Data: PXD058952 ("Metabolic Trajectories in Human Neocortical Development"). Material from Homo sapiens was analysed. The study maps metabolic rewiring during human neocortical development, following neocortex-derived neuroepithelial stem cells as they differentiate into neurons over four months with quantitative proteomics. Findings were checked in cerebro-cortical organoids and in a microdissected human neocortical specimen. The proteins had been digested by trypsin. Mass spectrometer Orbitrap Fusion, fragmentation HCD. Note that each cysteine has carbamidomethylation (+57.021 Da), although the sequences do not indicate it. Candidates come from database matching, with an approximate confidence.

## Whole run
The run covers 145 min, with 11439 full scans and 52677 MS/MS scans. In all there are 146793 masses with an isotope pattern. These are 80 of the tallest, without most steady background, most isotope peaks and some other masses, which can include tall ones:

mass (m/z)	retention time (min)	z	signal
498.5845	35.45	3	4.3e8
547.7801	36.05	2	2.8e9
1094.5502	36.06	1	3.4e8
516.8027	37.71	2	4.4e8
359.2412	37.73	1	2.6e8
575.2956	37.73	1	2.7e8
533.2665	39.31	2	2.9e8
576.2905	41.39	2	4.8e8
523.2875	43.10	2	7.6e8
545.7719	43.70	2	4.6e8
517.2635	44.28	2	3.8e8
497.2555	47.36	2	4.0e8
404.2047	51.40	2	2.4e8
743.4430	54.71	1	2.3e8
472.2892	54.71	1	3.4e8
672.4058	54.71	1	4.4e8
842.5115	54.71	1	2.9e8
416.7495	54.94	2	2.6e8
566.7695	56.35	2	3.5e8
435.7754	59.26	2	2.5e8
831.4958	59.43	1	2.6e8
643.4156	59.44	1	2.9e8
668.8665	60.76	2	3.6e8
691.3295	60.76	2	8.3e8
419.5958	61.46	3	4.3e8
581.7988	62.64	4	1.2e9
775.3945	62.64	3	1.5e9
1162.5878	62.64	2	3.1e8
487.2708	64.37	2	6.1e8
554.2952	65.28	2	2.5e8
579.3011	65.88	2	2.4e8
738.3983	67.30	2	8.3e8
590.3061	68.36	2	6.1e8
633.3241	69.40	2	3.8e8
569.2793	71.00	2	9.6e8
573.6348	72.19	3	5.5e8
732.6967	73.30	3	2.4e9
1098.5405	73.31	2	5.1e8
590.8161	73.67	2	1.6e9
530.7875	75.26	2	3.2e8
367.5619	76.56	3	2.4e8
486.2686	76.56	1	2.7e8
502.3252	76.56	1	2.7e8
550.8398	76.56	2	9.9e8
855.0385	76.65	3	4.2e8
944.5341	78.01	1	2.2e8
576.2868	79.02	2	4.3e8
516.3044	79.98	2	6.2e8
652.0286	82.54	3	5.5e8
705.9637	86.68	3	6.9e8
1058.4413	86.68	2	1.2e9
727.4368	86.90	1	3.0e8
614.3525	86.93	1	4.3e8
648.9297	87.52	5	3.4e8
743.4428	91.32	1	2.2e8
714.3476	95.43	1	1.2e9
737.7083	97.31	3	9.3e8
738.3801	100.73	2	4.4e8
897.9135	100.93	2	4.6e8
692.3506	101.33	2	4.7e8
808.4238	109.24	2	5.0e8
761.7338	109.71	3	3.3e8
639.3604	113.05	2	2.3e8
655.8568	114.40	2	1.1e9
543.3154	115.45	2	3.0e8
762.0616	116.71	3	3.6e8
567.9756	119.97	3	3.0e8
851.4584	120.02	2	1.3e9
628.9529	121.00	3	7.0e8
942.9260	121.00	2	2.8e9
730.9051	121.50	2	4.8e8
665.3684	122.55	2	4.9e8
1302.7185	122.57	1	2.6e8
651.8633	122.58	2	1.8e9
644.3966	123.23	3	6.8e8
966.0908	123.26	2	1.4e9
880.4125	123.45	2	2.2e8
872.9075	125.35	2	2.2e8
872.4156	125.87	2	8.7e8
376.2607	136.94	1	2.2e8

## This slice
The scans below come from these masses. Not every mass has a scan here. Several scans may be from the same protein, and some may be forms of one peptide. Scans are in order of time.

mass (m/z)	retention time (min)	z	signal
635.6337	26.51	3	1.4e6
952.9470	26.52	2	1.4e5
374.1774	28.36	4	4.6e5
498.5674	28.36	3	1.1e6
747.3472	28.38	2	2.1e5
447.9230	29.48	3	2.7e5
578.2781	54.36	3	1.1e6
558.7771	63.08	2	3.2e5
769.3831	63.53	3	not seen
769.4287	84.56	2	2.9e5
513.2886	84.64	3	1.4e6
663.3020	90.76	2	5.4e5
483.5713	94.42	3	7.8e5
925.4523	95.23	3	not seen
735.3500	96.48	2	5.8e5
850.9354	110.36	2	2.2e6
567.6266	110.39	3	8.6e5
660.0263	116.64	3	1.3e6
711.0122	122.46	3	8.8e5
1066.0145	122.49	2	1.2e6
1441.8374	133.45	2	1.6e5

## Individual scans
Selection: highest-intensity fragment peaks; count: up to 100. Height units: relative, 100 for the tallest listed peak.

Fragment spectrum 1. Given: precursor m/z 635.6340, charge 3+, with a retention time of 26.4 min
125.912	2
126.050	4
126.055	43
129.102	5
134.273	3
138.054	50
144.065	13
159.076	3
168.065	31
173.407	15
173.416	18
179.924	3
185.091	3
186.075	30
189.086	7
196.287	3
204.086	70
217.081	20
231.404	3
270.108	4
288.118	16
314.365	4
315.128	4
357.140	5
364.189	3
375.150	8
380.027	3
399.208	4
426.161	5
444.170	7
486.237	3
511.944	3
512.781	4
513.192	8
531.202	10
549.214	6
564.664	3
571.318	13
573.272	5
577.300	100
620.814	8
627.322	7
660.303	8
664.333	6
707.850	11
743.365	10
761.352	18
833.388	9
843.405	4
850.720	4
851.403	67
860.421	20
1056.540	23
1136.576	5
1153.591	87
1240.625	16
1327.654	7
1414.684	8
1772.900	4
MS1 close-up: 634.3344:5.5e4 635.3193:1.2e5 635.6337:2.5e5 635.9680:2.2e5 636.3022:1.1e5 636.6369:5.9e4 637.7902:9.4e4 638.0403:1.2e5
Rank 1: SEASSSPPVVTSSSHSR, carrying O-linked sugar of composition HexNAc1 (+203.079 Da) at an undetermined site
Match confidence: highly likely
Also possible: none found
Explained peaks: y11^2 at 577.300, y11 at 1153.591, oxonium HexNAc at 204.086, Y0^2 at 851.403, oxonium HexNAc fragment at 138.054, oxonium HexNAc-2H2O at 168.065, oxonium HexNAc-H2O at 186.075, y10 at 1056.540, y8 at 860.421, b2 at 217.081, y7 at 761.352, y12 at 1240.625, b3 at 288.118, oxonium HexNAc fragment at 144.065, y14^2 at 707.850, b6-H2O at 531.202, y15^2 at 743.365, y12^2 at 620.814, y14 at 1414.684, b4 at 375.150, y6 at 660.303, a2 at 189.086, y13 at 1327.654, b5-H2O at 444.170, y13^2 at 664.333, b6 at 549.214, y11-NH3 at 1136.576, y5 at 573.272, b4-H2O at 357.140, b3-H2O at 270.108, y3 at 399.208, int SP at 185.091, y4 at 486.237, int AS at 159.076

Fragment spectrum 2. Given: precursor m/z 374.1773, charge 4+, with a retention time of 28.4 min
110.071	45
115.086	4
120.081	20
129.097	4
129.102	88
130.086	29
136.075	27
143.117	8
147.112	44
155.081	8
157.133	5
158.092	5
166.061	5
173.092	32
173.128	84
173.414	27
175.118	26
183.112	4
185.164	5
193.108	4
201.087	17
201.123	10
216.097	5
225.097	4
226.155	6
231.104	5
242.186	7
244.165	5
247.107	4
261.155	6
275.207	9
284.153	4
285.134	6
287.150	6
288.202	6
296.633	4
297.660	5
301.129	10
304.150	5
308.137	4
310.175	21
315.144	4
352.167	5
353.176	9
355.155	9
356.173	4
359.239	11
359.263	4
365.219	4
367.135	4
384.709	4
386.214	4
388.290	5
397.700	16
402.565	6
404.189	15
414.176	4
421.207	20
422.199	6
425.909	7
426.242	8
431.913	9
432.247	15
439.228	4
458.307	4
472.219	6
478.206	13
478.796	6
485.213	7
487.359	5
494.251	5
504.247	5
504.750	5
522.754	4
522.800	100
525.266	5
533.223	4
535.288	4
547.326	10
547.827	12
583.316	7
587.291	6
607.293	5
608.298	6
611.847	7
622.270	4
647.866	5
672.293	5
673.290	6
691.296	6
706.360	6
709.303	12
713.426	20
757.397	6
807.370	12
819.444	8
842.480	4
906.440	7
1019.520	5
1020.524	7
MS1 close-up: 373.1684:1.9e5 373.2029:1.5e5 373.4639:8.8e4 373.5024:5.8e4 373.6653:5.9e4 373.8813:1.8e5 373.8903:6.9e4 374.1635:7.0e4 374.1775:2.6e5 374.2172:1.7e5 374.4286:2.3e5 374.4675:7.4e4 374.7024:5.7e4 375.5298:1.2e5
Rank 1: AEFHHSIM[Oxidation]SQYK
Match confidence: almost certain
Also possible: none found
Explained peaks: y1-H2O at 129.102, imm(H) at 110.071, y1 at 147.112, a2 at 173.092, y1-NH3 at 130.086, imm(Y) at 136.075, y2 at 310.175, y3-NH3 at 421.207, imm(F) at 120.081, b2 at 201.087, b6 at 709.303, b6^2 at 355.155, b4 at 485.213, y5-CH4SO at 608.298, b6-H2O at 691.296, y4 at 525.266, int EFH at 414.176, b5 at 622.270

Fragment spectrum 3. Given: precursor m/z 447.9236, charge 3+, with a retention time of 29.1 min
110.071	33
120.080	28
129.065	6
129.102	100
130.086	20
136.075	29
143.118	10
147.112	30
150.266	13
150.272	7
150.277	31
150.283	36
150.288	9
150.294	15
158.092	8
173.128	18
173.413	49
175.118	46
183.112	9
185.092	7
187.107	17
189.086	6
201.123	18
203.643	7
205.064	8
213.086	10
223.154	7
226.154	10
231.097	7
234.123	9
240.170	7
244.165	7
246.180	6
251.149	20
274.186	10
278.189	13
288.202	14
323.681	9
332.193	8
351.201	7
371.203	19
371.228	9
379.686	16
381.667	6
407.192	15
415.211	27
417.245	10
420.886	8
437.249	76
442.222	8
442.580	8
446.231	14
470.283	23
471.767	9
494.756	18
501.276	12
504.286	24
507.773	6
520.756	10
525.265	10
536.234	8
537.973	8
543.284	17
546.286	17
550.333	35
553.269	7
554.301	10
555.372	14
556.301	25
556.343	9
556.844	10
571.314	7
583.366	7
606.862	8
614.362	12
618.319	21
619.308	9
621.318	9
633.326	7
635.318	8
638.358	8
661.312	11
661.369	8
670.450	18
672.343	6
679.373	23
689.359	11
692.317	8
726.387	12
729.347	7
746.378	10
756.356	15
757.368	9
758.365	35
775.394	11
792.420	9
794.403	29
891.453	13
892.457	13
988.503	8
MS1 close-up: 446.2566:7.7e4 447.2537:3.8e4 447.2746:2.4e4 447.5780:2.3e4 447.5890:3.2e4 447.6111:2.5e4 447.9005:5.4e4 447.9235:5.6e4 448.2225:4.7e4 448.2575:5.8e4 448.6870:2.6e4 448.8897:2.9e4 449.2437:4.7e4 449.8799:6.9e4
Rank 1: KKPPPDEIYVR
Match confidence: almost certain
Also possible: none found
Explained peaks: b2^2 at 129.102, y3 at 437.249, y1 at 175.118, y4 at 550.333, imm(Y) at 136.075, y6 at 794.403, y5 at 679.373, y8^2 at 494.756, y9^2 at 543.284, int PPPD at 407.192, y7^2 at 446.231, y7 13C at 892.457, y7 at 891.453, b7-NH3 at 775.394, y2 at 274.186, b4^2 at 226.154, b7 at 792.420, b6-NH3^2 at 323.681, b6^2 at 332.193, int PPPDE at 536.234, y1-NH3 at 158.092, y8 at 988.503, y5-H2O at 661.369, b2-NH3 at 240.170
Probable second peptide in the scan: RTAATLATHELR [z=3] - y2 at 288.202, y3 at 417.245, b5 at 501.276, y4 at 554.301, b6 at 614.362, y6 at 726.387

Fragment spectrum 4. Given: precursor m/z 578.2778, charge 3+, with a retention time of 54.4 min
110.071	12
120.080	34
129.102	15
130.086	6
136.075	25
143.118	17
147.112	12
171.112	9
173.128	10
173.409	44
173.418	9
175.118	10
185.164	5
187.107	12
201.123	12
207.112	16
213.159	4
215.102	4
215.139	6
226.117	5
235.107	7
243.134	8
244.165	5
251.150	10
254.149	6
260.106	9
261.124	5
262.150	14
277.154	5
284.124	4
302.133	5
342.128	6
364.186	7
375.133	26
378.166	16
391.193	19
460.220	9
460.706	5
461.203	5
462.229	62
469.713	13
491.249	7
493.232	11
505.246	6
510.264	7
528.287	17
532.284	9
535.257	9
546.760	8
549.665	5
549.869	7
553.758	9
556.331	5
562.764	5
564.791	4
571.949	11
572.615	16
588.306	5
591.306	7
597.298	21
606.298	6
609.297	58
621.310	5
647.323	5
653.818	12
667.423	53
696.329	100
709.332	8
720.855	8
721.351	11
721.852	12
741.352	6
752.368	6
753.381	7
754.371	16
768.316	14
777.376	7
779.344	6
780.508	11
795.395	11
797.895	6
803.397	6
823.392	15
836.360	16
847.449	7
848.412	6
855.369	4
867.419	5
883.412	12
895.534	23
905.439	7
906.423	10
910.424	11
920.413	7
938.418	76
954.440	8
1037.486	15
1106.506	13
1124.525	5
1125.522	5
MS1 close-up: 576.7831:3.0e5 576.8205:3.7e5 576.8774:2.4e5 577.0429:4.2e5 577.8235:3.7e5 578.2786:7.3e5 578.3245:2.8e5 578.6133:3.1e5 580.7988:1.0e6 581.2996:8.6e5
Rank 1: AVTHTSPEDVSFAESR
Match confidence: almost certain
Also possible: none found
Explained peaks: y6 at 696.329, b9 at 938.418, y4 at 462.229, y5 at 609.297, imm(F) at 120.080, b6 at 597.298, y3 at 391.193, a2 at 143.118, int SF-CO at 207.112, b8 at 823.392, b10 at 1037.486, y2 at 262.150, b11-H2O at 1106.506, b9^2 at 469.713, int VS at 187.107, int VT at 201.123, imm(H) at 110.071, y7 at 795.395, y8 at 910.424, int VT-CO at 173.128, y1 at 175.118, b2 at 171.112, b11-H2O^2 at 553.758, b9-H2O at 920.413, b5 at 510.264, int SF at 235.107, int PED at 342.128, b3-H2O at 254.149, a3 at 244.165, b11^2 at 562.764, b11 13C at 1125.522, b11 at 1124.525, int DVS at 302.133, b9-H2O^2 at 460.706, int DV at 215.102, int DVS-H2O at 284.124

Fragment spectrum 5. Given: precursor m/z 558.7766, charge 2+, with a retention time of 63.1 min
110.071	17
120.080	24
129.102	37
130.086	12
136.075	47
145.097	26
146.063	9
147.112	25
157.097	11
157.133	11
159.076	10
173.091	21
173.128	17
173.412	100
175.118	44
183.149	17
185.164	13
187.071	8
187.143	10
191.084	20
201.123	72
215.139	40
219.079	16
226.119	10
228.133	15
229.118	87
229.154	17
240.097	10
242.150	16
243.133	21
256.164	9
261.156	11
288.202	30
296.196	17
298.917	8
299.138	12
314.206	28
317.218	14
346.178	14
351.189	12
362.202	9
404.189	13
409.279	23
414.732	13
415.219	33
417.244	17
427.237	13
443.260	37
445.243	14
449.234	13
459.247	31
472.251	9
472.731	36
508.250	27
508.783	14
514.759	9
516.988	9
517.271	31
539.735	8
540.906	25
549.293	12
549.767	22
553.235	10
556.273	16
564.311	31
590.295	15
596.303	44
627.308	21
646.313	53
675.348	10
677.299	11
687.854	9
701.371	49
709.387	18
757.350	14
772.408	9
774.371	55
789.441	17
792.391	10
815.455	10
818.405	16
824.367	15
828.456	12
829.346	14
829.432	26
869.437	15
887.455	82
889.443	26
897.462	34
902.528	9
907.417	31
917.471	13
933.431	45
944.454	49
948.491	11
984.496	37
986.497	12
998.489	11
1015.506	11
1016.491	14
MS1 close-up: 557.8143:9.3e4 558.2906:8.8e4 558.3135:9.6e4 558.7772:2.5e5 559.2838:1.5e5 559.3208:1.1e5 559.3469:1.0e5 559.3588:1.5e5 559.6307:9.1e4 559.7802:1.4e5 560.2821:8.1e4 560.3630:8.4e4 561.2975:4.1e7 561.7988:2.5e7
Rank 1: TADGAHFELR
Match confidence: almost certain
Also possible: none found
Explained peaks: y5 at 701.371, y8 at 944.454, y1 at 175.118, y8^2 at 472.731, y7^2 at 415.219, y4 at 564.311, y2 at 288.202, y9^2 at 508.250, y7 at 829.432, a2 at 145.097, imm(F) at 120.080, precursor-H2O^2 at 549.767, b2 at 173.091, y3 at 417.244, imm(H) at 110.071, b8 at 829.346, y5^2 at 351.189, b6 at 553.235, y6 at 772.408

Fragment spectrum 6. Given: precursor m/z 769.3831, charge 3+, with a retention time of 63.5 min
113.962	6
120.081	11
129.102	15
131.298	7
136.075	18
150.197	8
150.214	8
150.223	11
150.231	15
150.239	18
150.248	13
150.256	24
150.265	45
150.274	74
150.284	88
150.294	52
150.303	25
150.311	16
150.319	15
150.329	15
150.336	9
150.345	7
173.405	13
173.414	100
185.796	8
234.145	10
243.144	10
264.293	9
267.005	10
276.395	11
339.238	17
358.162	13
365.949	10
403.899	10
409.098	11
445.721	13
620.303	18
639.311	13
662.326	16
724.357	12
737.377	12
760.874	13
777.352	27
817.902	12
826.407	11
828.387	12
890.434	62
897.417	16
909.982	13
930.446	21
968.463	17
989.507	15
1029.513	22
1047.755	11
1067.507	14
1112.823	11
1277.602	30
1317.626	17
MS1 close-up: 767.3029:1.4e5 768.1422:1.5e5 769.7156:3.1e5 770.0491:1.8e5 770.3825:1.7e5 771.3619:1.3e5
Rank 1: NKETLGSEAVSSNVIDYGHASK
Match confidence: highly likely
Also possible: none found
Explained peaks: y8 at 890.434, y12 at 1277.602, y7 at 777.352, b10 at 1029.513, b9 at 930.446, imm(Y) at 136.075, b13 at 1317.626, y6 at 662.326, y1-H2O at 129.102, y9 at 989.507, y8^2 at 445.721, y12^2 at 639.311, y14^2 at 724.357, b2 at 243.144, y2 at 234.145

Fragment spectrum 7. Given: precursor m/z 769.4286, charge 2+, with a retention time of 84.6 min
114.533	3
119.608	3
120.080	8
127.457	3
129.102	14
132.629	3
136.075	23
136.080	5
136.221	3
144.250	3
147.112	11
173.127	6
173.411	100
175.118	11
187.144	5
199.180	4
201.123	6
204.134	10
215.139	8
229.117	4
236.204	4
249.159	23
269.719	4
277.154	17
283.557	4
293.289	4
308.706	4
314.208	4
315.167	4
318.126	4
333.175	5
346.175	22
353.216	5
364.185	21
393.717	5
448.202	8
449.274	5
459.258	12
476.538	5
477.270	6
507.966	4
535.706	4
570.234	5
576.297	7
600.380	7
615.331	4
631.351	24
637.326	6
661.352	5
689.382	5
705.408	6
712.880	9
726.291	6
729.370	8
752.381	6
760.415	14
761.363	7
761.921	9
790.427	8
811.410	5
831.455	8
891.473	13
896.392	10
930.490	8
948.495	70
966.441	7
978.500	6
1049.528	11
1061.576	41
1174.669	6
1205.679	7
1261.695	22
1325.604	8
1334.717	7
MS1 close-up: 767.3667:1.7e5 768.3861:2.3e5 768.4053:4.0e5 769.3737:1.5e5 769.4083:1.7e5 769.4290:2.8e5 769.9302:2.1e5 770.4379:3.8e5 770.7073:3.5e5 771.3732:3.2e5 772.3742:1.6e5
Rank 1: LYSILGTTLKDEGK
Match confidence: almost certain
Also possible: none found
Explained peaks: y9 at 948.495, y10 at 1061.576, y12^2 at 631.351, a2 at 249.159, imm(Y) at 136.075, b3-H2O at 346.175, y12 at 1261.695, b3 at 364.185, b2 at 277.154, y1-H2O at 129.102, precursor-H2O^2 at 760.415, y8 at 891.473, b4-H2O at 459.258, y1 at 147.112, y2 at 204.134, y13^2 at 712.880, int TL at 215.139, y7 at 790.427, b8-H2O at 831.455, y9-H2O at 930.490, y4 at 448.202, b11 at 1205.679, b12 at 1334.717, y5 at 576.297, int SI at 201.123, b4 at 477.270, y11 at 1174.669, int SI-CO at 173.127, int TL-CO at 187.144, y6 at 689.382, a4 at 449.274, y3 at 333.175, y3-H2O at 315.167, int SIL at 314.208

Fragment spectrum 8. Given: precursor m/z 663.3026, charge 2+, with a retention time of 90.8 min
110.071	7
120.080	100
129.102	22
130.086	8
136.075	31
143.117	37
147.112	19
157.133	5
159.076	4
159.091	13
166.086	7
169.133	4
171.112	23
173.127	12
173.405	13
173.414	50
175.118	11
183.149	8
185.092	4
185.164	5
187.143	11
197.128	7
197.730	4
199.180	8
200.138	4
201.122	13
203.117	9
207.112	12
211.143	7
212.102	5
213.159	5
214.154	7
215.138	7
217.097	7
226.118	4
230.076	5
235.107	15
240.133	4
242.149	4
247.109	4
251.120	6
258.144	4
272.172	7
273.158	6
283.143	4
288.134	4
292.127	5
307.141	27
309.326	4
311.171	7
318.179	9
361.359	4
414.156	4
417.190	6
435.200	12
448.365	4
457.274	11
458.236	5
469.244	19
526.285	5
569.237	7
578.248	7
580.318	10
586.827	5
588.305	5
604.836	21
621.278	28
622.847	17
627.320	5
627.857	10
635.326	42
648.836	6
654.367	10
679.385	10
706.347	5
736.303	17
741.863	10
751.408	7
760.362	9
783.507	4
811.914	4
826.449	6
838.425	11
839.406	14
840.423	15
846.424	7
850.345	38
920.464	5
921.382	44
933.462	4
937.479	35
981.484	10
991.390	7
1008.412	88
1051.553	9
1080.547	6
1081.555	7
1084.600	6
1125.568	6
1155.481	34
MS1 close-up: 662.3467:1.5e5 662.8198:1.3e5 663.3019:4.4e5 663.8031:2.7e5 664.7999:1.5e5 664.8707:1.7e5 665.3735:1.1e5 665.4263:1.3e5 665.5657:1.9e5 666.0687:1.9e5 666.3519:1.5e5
Rank 1: GLFSANDWQCK
Match confidence: almost certain
Also possible: none found
Explained peaks: imm(F) at 120.080, y8 at 1008.412, y7 at 921.382, y6 at 850.345, a2 at 143.117, y9 at 1155.481, y4 at 621.278, y2 at 307.141, b2 at 171.112, y1-H2O at 129.102, y1 at 147.112, y5 at 736.303, int FS at 235.107, imm(W) at 159.091, int FS-CO at 207.112, y3 at 435.200, b3 at 318.179, y1-NH3 at 130.086, int FS-H2O at 217.097, y9^2 at 578.248, y8-NH3 at 991.390, y9-H2O^2 at 569.237, y3-H2O at 417.190, int ND at 230.076, b5-H2O at 458.236, int SA at 159.076
Probable second peptide in the scan: TIDAHGLMVLPGGVDVHTR [z=3] - y1 at 175.118, b2 at 215.138, y5 at 627.320, b8 at 839.406, y8 at 840.423, y9 at 937.479, b10 at 1051.553

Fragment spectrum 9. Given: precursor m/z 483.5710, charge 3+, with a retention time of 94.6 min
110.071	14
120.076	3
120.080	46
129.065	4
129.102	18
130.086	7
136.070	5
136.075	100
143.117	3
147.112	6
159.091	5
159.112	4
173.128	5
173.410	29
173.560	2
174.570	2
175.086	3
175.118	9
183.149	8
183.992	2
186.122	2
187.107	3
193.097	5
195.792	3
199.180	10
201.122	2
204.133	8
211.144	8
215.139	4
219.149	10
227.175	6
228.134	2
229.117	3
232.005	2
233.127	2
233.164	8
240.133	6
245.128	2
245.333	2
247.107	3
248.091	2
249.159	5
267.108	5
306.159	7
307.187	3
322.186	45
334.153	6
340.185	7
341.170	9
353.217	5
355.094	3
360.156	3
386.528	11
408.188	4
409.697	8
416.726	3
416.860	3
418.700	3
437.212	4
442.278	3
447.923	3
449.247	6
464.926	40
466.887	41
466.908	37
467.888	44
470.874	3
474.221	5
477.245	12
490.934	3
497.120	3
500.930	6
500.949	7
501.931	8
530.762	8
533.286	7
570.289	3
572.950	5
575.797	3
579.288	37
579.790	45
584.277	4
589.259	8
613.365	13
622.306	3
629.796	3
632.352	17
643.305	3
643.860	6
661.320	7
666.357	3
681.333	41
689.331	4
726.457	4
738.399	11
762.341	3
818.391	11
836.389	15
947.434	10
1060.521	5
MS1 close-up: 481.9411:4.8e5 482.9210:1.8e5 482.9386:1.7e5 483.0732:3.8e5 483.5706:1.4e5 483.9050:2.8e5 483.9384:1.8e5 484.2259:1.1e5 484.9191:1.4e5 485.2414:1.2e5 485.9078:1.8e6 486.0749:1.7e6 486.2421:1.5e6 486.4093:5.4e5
Rank 1: AGYPLEHPFDFR
Match confidence: almost certain
Also possible: none found
Explained peaks: imm(Y) at 136.075, imm(F) at 120.080, y9^2 13C at 579.790, y2 at 322.186, y5 at 681.333, y9^2 at 579.288, imm(H) at 110.071, int PLEH at 477.245, y6 at 818.391, y9^3 at 386.528, y7 at 947.434, y5^2 at 341.170, y1 at 175.118, y6^2 at 409.697, y8^2 at 530.762, int PLE at 340.185, y8 at 1060.521, y7^2 at 474.221, y4 at 584.277, y11^2 at 689.331, y3 at 437.212, b2 at 129.065, int PFD at 360.156, y9-H2O^2 at 570.289

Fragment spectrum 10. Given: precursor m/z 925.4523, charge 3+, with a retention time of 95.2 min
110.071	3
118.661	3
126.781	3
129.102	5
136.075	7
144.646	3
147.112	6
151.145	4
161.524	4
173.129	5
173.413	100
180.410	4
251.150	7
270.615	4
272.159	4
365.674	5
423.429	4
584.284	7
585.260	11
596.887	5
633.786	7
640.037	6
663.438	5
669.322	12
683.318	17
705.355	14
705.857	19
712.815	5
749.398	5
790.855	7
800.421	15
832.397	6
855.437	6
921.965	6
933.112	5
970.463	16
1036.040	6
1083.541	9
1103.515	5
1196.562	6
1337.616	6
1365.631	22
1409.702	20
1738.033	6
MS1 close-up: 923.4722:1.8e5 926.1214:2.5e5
Rank 1: LHMSQHYQSGPVPGTAIN[Deamidated]GTLPLSHM
Match confidence: highly likely
Also possible: none found
Explained peaks: b12 at 1365.631, y14 at 1409.702, y14^2 13C at 705.857, b12^2 at 683.318, y9 at 970.463, y14^2 at 705.355, b10^2 at 585.260, y10 at 1083.541, y5 at 584.284, b2 at 251.150, b11^2 at 633.786, imm(Y) at 136.075, y8 at 855.437, int GTL at 272.159, imm(H) at 110.071

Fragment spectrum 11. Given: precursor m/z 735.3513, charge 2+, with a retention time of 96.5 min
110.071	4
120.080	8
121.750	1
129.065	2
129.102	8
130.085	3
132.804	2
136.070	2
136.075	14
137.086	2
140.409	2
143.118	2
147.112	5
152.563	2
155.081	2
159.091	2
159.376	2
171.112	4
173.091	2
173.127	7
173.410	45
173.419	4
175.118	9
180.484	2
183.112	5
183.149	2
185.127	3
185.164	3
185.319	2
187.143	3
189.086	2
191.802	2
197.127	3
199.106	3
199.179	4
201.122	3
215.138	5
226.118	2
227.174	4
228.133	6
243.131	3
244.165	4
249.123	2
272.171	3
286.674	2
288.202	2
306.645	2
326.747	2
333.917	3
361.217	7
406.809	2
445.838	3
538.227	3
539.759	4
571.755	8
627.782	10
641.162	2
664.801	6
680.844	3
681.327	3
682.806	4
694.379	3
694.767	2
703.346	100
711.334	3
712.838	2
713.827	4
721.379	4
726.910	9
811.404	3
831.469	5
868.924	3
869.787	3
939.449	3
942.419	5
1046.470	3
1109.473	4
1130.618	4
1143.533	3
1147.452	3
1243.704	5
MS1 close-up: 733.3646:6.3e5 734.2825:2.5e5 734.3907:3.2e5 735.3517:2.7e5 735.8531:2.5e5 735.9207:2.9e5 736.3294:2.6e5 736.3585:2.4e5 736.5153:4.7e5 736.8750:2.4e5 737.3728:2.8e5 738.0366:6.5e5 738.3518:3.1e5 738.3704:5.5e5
Rank 1: unknown

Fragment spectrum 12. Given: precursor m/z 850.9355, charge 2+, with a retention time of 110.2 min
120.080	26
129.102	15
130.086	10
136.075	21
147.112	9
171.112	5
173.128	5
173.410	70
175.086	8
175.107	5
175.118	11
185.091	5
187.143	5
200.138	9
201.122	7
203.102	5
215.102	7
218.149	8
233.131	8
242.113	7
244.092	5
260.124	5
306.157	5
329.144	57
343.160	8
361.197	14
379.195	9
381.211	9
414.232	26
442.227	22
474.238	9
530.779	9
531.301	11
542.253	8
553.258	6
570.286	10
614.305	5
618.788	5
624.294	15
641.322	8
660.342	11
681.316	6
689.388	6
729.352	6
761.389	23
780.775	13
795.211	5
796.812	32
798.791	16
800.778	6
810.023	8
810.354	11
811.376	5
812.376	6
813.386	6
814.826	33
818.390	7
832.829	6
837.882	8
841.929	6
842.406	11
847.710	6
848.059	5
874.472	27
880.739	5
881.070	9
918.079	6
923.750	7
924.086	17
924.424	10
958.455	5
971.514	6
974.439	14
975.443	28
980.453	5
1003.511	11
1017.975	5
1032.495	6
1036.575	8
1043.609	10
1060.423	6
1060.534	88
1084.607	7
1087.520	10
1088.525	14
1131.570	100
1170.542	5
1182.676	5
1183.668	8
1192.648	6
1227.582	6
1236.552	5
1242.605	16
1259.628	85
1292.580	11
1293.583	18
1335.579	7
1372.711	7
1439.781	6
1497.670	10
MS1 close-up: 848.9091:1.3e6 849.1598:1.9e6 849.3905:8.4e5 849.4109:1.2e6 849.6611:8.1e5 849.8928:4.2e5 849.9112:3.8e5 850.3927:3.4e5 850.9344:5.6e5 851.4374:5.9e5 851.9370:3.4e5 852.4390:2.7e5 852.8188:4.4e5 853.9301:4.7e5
Rank 1: VDNIQAGELTEGIWR
Match confidence: almost certain
Also possible: none found
Explained peaks: y10 at 1131.570, y9 at 1060.534, y11 at 1259.628, b3 at 329.144, y7 at 874.472, a4 at 414.232, y6 at 761.389, b4 at 442.227, y11-NH3 at 1242.605, b6-NH3 at 624.294, y2 at 361.197, y1 at 175.118, y5 at 660.342, y8 at 1003.511, y4 at 531.301, b8-NH3 at 810.354, b5 at 570.286, int DNI at 343.160, b6 at 641.322, b2 at 215.102, y12 at 1372.711, b5-NH3 at 553.258, precursor-H2O^2 at 841.929, b7-NH3 at 681.316, b12 at 1227.582, int GI at 171.112

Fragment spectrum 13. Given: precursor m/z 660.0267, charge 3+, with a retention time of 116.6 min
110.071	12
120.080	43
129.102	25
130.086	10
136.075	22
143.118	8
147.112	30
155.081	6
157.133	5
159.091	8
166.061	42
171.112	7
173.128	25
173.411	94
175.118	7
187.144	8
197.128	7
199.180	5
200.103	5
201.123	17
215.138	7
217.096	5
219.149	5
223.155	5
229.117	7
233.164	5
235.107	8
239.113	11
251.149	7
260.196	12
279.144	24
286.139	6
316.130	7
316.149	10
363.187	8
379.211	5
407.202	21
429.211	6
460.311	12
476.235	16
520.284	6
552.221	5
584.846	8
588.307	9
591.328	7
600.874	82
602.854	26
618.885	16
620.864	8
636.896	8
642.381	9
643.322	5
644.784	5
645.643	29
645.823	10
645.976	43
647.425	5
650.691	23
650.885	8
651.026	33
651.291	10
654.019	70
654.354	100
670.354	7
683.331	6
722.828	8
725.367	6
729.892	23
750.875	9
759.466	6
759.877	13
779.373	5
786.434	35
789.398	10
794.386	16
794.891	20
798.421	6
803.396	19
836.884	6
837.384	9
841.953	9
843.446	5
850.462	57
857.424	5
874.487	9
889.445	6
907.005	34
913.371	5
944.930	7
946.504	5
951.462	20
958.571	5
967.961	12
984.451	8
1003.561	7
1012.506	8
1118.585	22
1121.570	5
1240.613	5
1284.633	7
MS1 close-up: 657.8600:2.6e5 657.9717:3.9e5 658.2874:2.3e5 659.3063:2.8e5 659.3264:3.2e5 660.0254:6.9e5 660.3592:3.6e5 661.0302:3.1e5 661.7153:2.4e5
Rank 1: [Formyl]-HLQLAIRGDEELDSLIK
Match confidence: highly likely
Also possible: none found
Explained peaks: precursor-NH3^3 at 654.354, precursor-H2O^3 at 654.019, y15^2 at 850.462, b1 at 166.061, y14^2 at 786.434, y16^2 at 907.005, y1 at 147.112, int SL-CO at 173.128, y1-H2O at 129.102, b2 at 279.144, y13^2 at 729.892, b3 at 407.202, b14-H2O^2 13C at 794.891, b14^2 at 803.396, int SL at 201.123, b14-H2O^2 at 794.386, b13^2 at 759.877, imm(H) at 110.071, y2 at 260.196, y4 at 460.311, b11^2 at 645.823, int LDS at 316.149, y1-NH3 at 130.086, b13-H2O^2 at 750.875, y15-NH3^2 at 841.953, y3^2 at 187.144, a2 at 251.149, int LD at 229.117, b5 at 591.328, b4 at 520.284, a3 at 379.211, y8 at 946.504

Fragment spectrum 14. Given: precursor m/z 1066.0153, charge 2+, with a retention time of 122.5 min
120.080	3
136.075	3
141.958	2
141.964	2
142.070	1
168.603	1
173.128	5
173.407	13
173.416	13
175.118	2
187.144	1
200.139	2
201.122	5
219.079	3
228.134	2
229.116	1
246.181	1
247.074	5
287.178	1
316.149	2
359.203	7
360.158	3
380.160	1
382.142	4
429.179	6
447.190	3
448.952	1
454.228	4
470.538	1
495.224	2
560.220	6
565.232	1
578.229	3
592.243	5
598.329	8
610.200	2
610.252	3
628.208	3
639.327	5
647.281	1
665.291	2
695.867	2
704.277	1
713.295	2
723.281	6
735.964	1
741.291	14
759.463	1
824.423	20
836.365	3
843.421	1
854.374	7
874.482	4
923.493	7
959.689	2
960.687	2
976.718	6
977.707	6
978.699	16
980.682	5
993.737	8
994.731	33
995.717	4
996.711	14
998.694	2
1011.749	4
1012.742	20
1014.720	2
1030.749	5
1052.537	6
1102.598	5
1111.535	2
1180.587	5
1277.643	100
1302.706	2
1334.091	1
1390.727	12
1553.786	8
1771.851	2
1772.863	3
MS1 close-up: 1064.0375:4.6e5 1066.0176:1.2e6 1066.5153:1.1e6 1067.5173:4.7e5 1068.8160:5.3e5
Rank 1: DMISMYLPGAEVPEPAAPSR
Match confidence: almost certain
Also possible: none found
Explained peaks: y13 at 1277.643, y8 at 824.423, b6 at 741.291, y14 at 1390.727, y15 at 1553.786, y6 at 598.329, y9 at 923.493, y3 at 359.203, b7 at 854.374, y10 at 1052.537, b6-H2O at 723.281, b4-H2O at 429.179, b5-H2O at 560.220, y12 at 1180.587, b2 at 247.074, int IS-CO at 173.128, int IS at 201.122, y13^2 at 639.327, int PGAEV at 454.228, int SMY at 382.142, b7-H2O at 836.365, y17 13C at 1772.863, imm(Y) at 136.075, b5 at 578.229, b4 at 447.190, b3 at 360.158, a2 at 219.079, y14^2 at 695.867, y1 at 175.118, a6 at 713.295, y17 at 1771.851, int ISMY at 495.224, int EV at 229.116

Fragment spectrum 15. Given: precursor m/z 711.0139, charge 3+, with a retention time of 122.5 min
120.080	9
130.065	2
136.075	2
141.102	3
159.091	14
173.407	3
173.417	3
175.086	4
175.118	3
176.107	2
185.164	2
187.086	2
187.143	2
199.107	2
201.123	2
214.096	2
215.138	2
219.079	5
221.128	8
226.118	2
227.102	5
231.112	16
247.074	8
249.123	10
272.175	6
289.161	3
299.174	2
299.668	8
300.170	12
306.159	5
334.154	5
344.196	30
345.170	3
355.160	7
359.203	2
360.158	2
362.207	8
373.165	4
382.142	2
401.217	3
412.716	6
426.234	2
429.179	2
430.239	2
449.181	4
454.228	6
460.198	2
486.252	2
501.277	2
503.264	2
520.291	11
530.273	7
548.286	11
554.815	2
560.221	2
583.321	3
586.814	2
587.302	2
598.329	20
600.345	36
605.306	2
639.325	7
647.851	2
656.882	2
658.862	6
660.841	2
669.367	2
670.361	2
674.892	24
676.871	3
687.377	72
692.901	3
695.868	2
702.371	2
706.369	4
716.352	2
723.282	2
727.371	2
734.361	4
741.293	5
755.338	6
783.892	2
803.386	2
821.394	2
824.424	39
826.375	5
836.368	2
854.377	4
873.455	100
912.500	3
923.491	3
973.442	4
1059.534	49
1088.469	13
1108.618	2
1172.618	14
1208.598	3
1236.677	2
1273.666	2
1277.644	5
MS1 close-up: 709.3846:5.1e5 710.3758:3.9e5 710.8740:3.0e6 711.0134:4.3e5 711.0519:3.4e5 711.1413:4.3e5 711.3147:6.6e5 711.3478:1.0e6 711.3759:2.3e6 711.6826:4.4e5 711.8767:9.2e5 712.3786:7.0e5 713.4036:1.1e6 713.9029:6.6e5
Same neutral mass as scan 14, at another charge and at about the same time. Shared peaks include scan 14's y1, y3, y6, y8, y9, y13, y13^2 and y14^2.
Rank 1: DMISMYLPGAEVPEPAAPSR
Match confidence: almost certain
Also possible: none found
Explained peaks: y8 at 824.424, y6 at 598.329, b2 at 247.074, y6^2 at 299.668, y13^2 at 639.325, y8^2 at 412.716, y13 at 1277.644, b6 at 741.293, a2 at 219.079, b7 at 854.377, y1 at 175.118, y9 at 923.491, imm(Y) at 136.075, b6-H2O at 723.282, y3 at 359.203, b5-H2O at 560.221, y5 at 501.277, y7 at 727.371, b3 at 360.158, b7-H2O at 836.368, b4-H2O at 429.179, y4 at 430.239, y14^2 at 695.868
Probable second peptide in the scan: FTLWWSPTINR [z=2] - b2 at 249.123, y2 at 289.161, b3 at 362.207, b4 at 548.286, y5 at 600.345, y6 at 687.377, b5 at 734.361, b6 at 821.394, y7 at 873.455, y8 at 1059.534, y9 at 1172.618, y10 at 1273.666

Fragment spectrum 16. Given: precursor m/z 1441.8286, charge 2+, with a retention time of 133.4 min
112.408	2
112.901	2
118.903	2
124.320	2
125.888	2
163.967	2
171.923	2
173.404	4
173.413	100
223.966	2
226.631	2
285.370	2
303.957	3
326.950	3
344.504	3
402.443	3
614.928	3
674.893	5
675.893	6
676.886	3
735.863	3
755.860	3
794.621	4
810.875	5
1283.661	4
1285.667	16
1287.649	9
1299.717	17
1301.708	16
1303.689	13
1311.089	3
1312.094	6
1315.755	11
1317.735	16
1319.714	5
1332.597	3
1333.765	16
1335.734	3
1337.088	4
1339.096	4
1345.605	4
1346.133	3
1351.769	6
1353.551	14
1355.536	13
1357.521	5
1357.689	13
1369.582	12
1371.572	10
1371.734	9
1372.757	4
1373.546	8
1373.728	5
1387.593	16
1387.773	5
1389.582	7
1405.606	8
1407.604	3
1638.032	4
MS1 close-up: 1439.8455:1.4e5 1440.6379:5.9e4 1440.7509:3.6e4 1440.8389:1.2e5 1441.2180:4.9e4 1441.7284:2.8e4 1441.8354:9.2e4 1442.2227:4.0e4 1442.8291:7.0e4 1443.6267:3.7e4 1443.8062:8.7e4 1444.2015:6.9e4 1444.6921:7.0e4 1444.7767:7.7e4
Rank 1: unassigned

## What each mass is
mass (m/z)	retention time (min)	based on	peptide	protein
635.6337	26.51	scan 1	SEASSSPPVVTSSSHSR, carrying O-linked sugar of composition HexNAc1 (+203.079 Da) at an undetermined site	SOX2
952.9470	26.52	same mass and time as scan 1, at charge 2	SEASSSPPVVTSSSHSR, carrying O-linked sugar of composition HexNAc1 (+203.079 Da) at an undetermined site	SOX2
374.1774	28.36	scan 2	AEFHHSIM[Oxidation]SQYK	DSG1, a contaminant
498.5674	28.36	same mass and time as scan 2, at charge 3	AEFHHSIM[Oxidation]SQYK	DSG1, a contaminant
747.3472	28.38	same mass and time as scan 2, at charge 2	AEFHHSIM[Oxidation]SQYK	DSG1, a contaminant
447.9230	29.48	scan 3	KKPPPDEIYVR	GSTA4
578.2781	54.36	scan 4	AVTHTSPEDVSFAESR	TBCD
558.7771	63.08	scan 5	TADGAHFELR	CHERP
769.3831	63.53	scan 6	NKETLGSEAVSSNVIDYGHASK	ZNF638
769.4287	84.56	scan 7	LYSILGTTLKDEGK	WDR1
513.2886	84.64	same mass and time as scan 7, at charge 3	LYSILGTTLKDEGK	WDR1
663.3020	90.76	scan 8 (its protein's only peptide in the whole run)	GLFSANDWQCK	ZRANB2 (rests on one peptide)
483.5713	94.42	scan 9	AGYPLEHPFDFR	SGPL1
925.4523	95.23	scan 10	LHMSQHYQSGPVPGTAIN[Deamidated]GTLPLSHM	SOX2
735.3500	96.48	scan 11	no label	-
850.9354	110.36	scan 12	VDNIQAGELTEGIWR	SSRP1
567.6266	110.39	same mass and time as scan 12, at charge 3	VDNIQAGELTEGIWR	SSRP1
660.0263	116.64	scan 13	[Formyl]-HLQLAIRGDEELDSLIK	H2AZ1 (or a close relative)
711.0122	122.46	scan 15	DMISMYLPGAEVPEPAAPSR	SOX2
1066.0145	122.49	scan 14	DMISMYLPGAEVPEPAAPSR	SOX2
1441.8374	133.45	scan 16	no label	-

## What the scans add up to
- Scans 1, 10, 14 and 15: 3 peptides of Transcription factor SOX-2 (SOX2, P48431). These scans cover residues 246-262 and 272-317 of its 317 residues.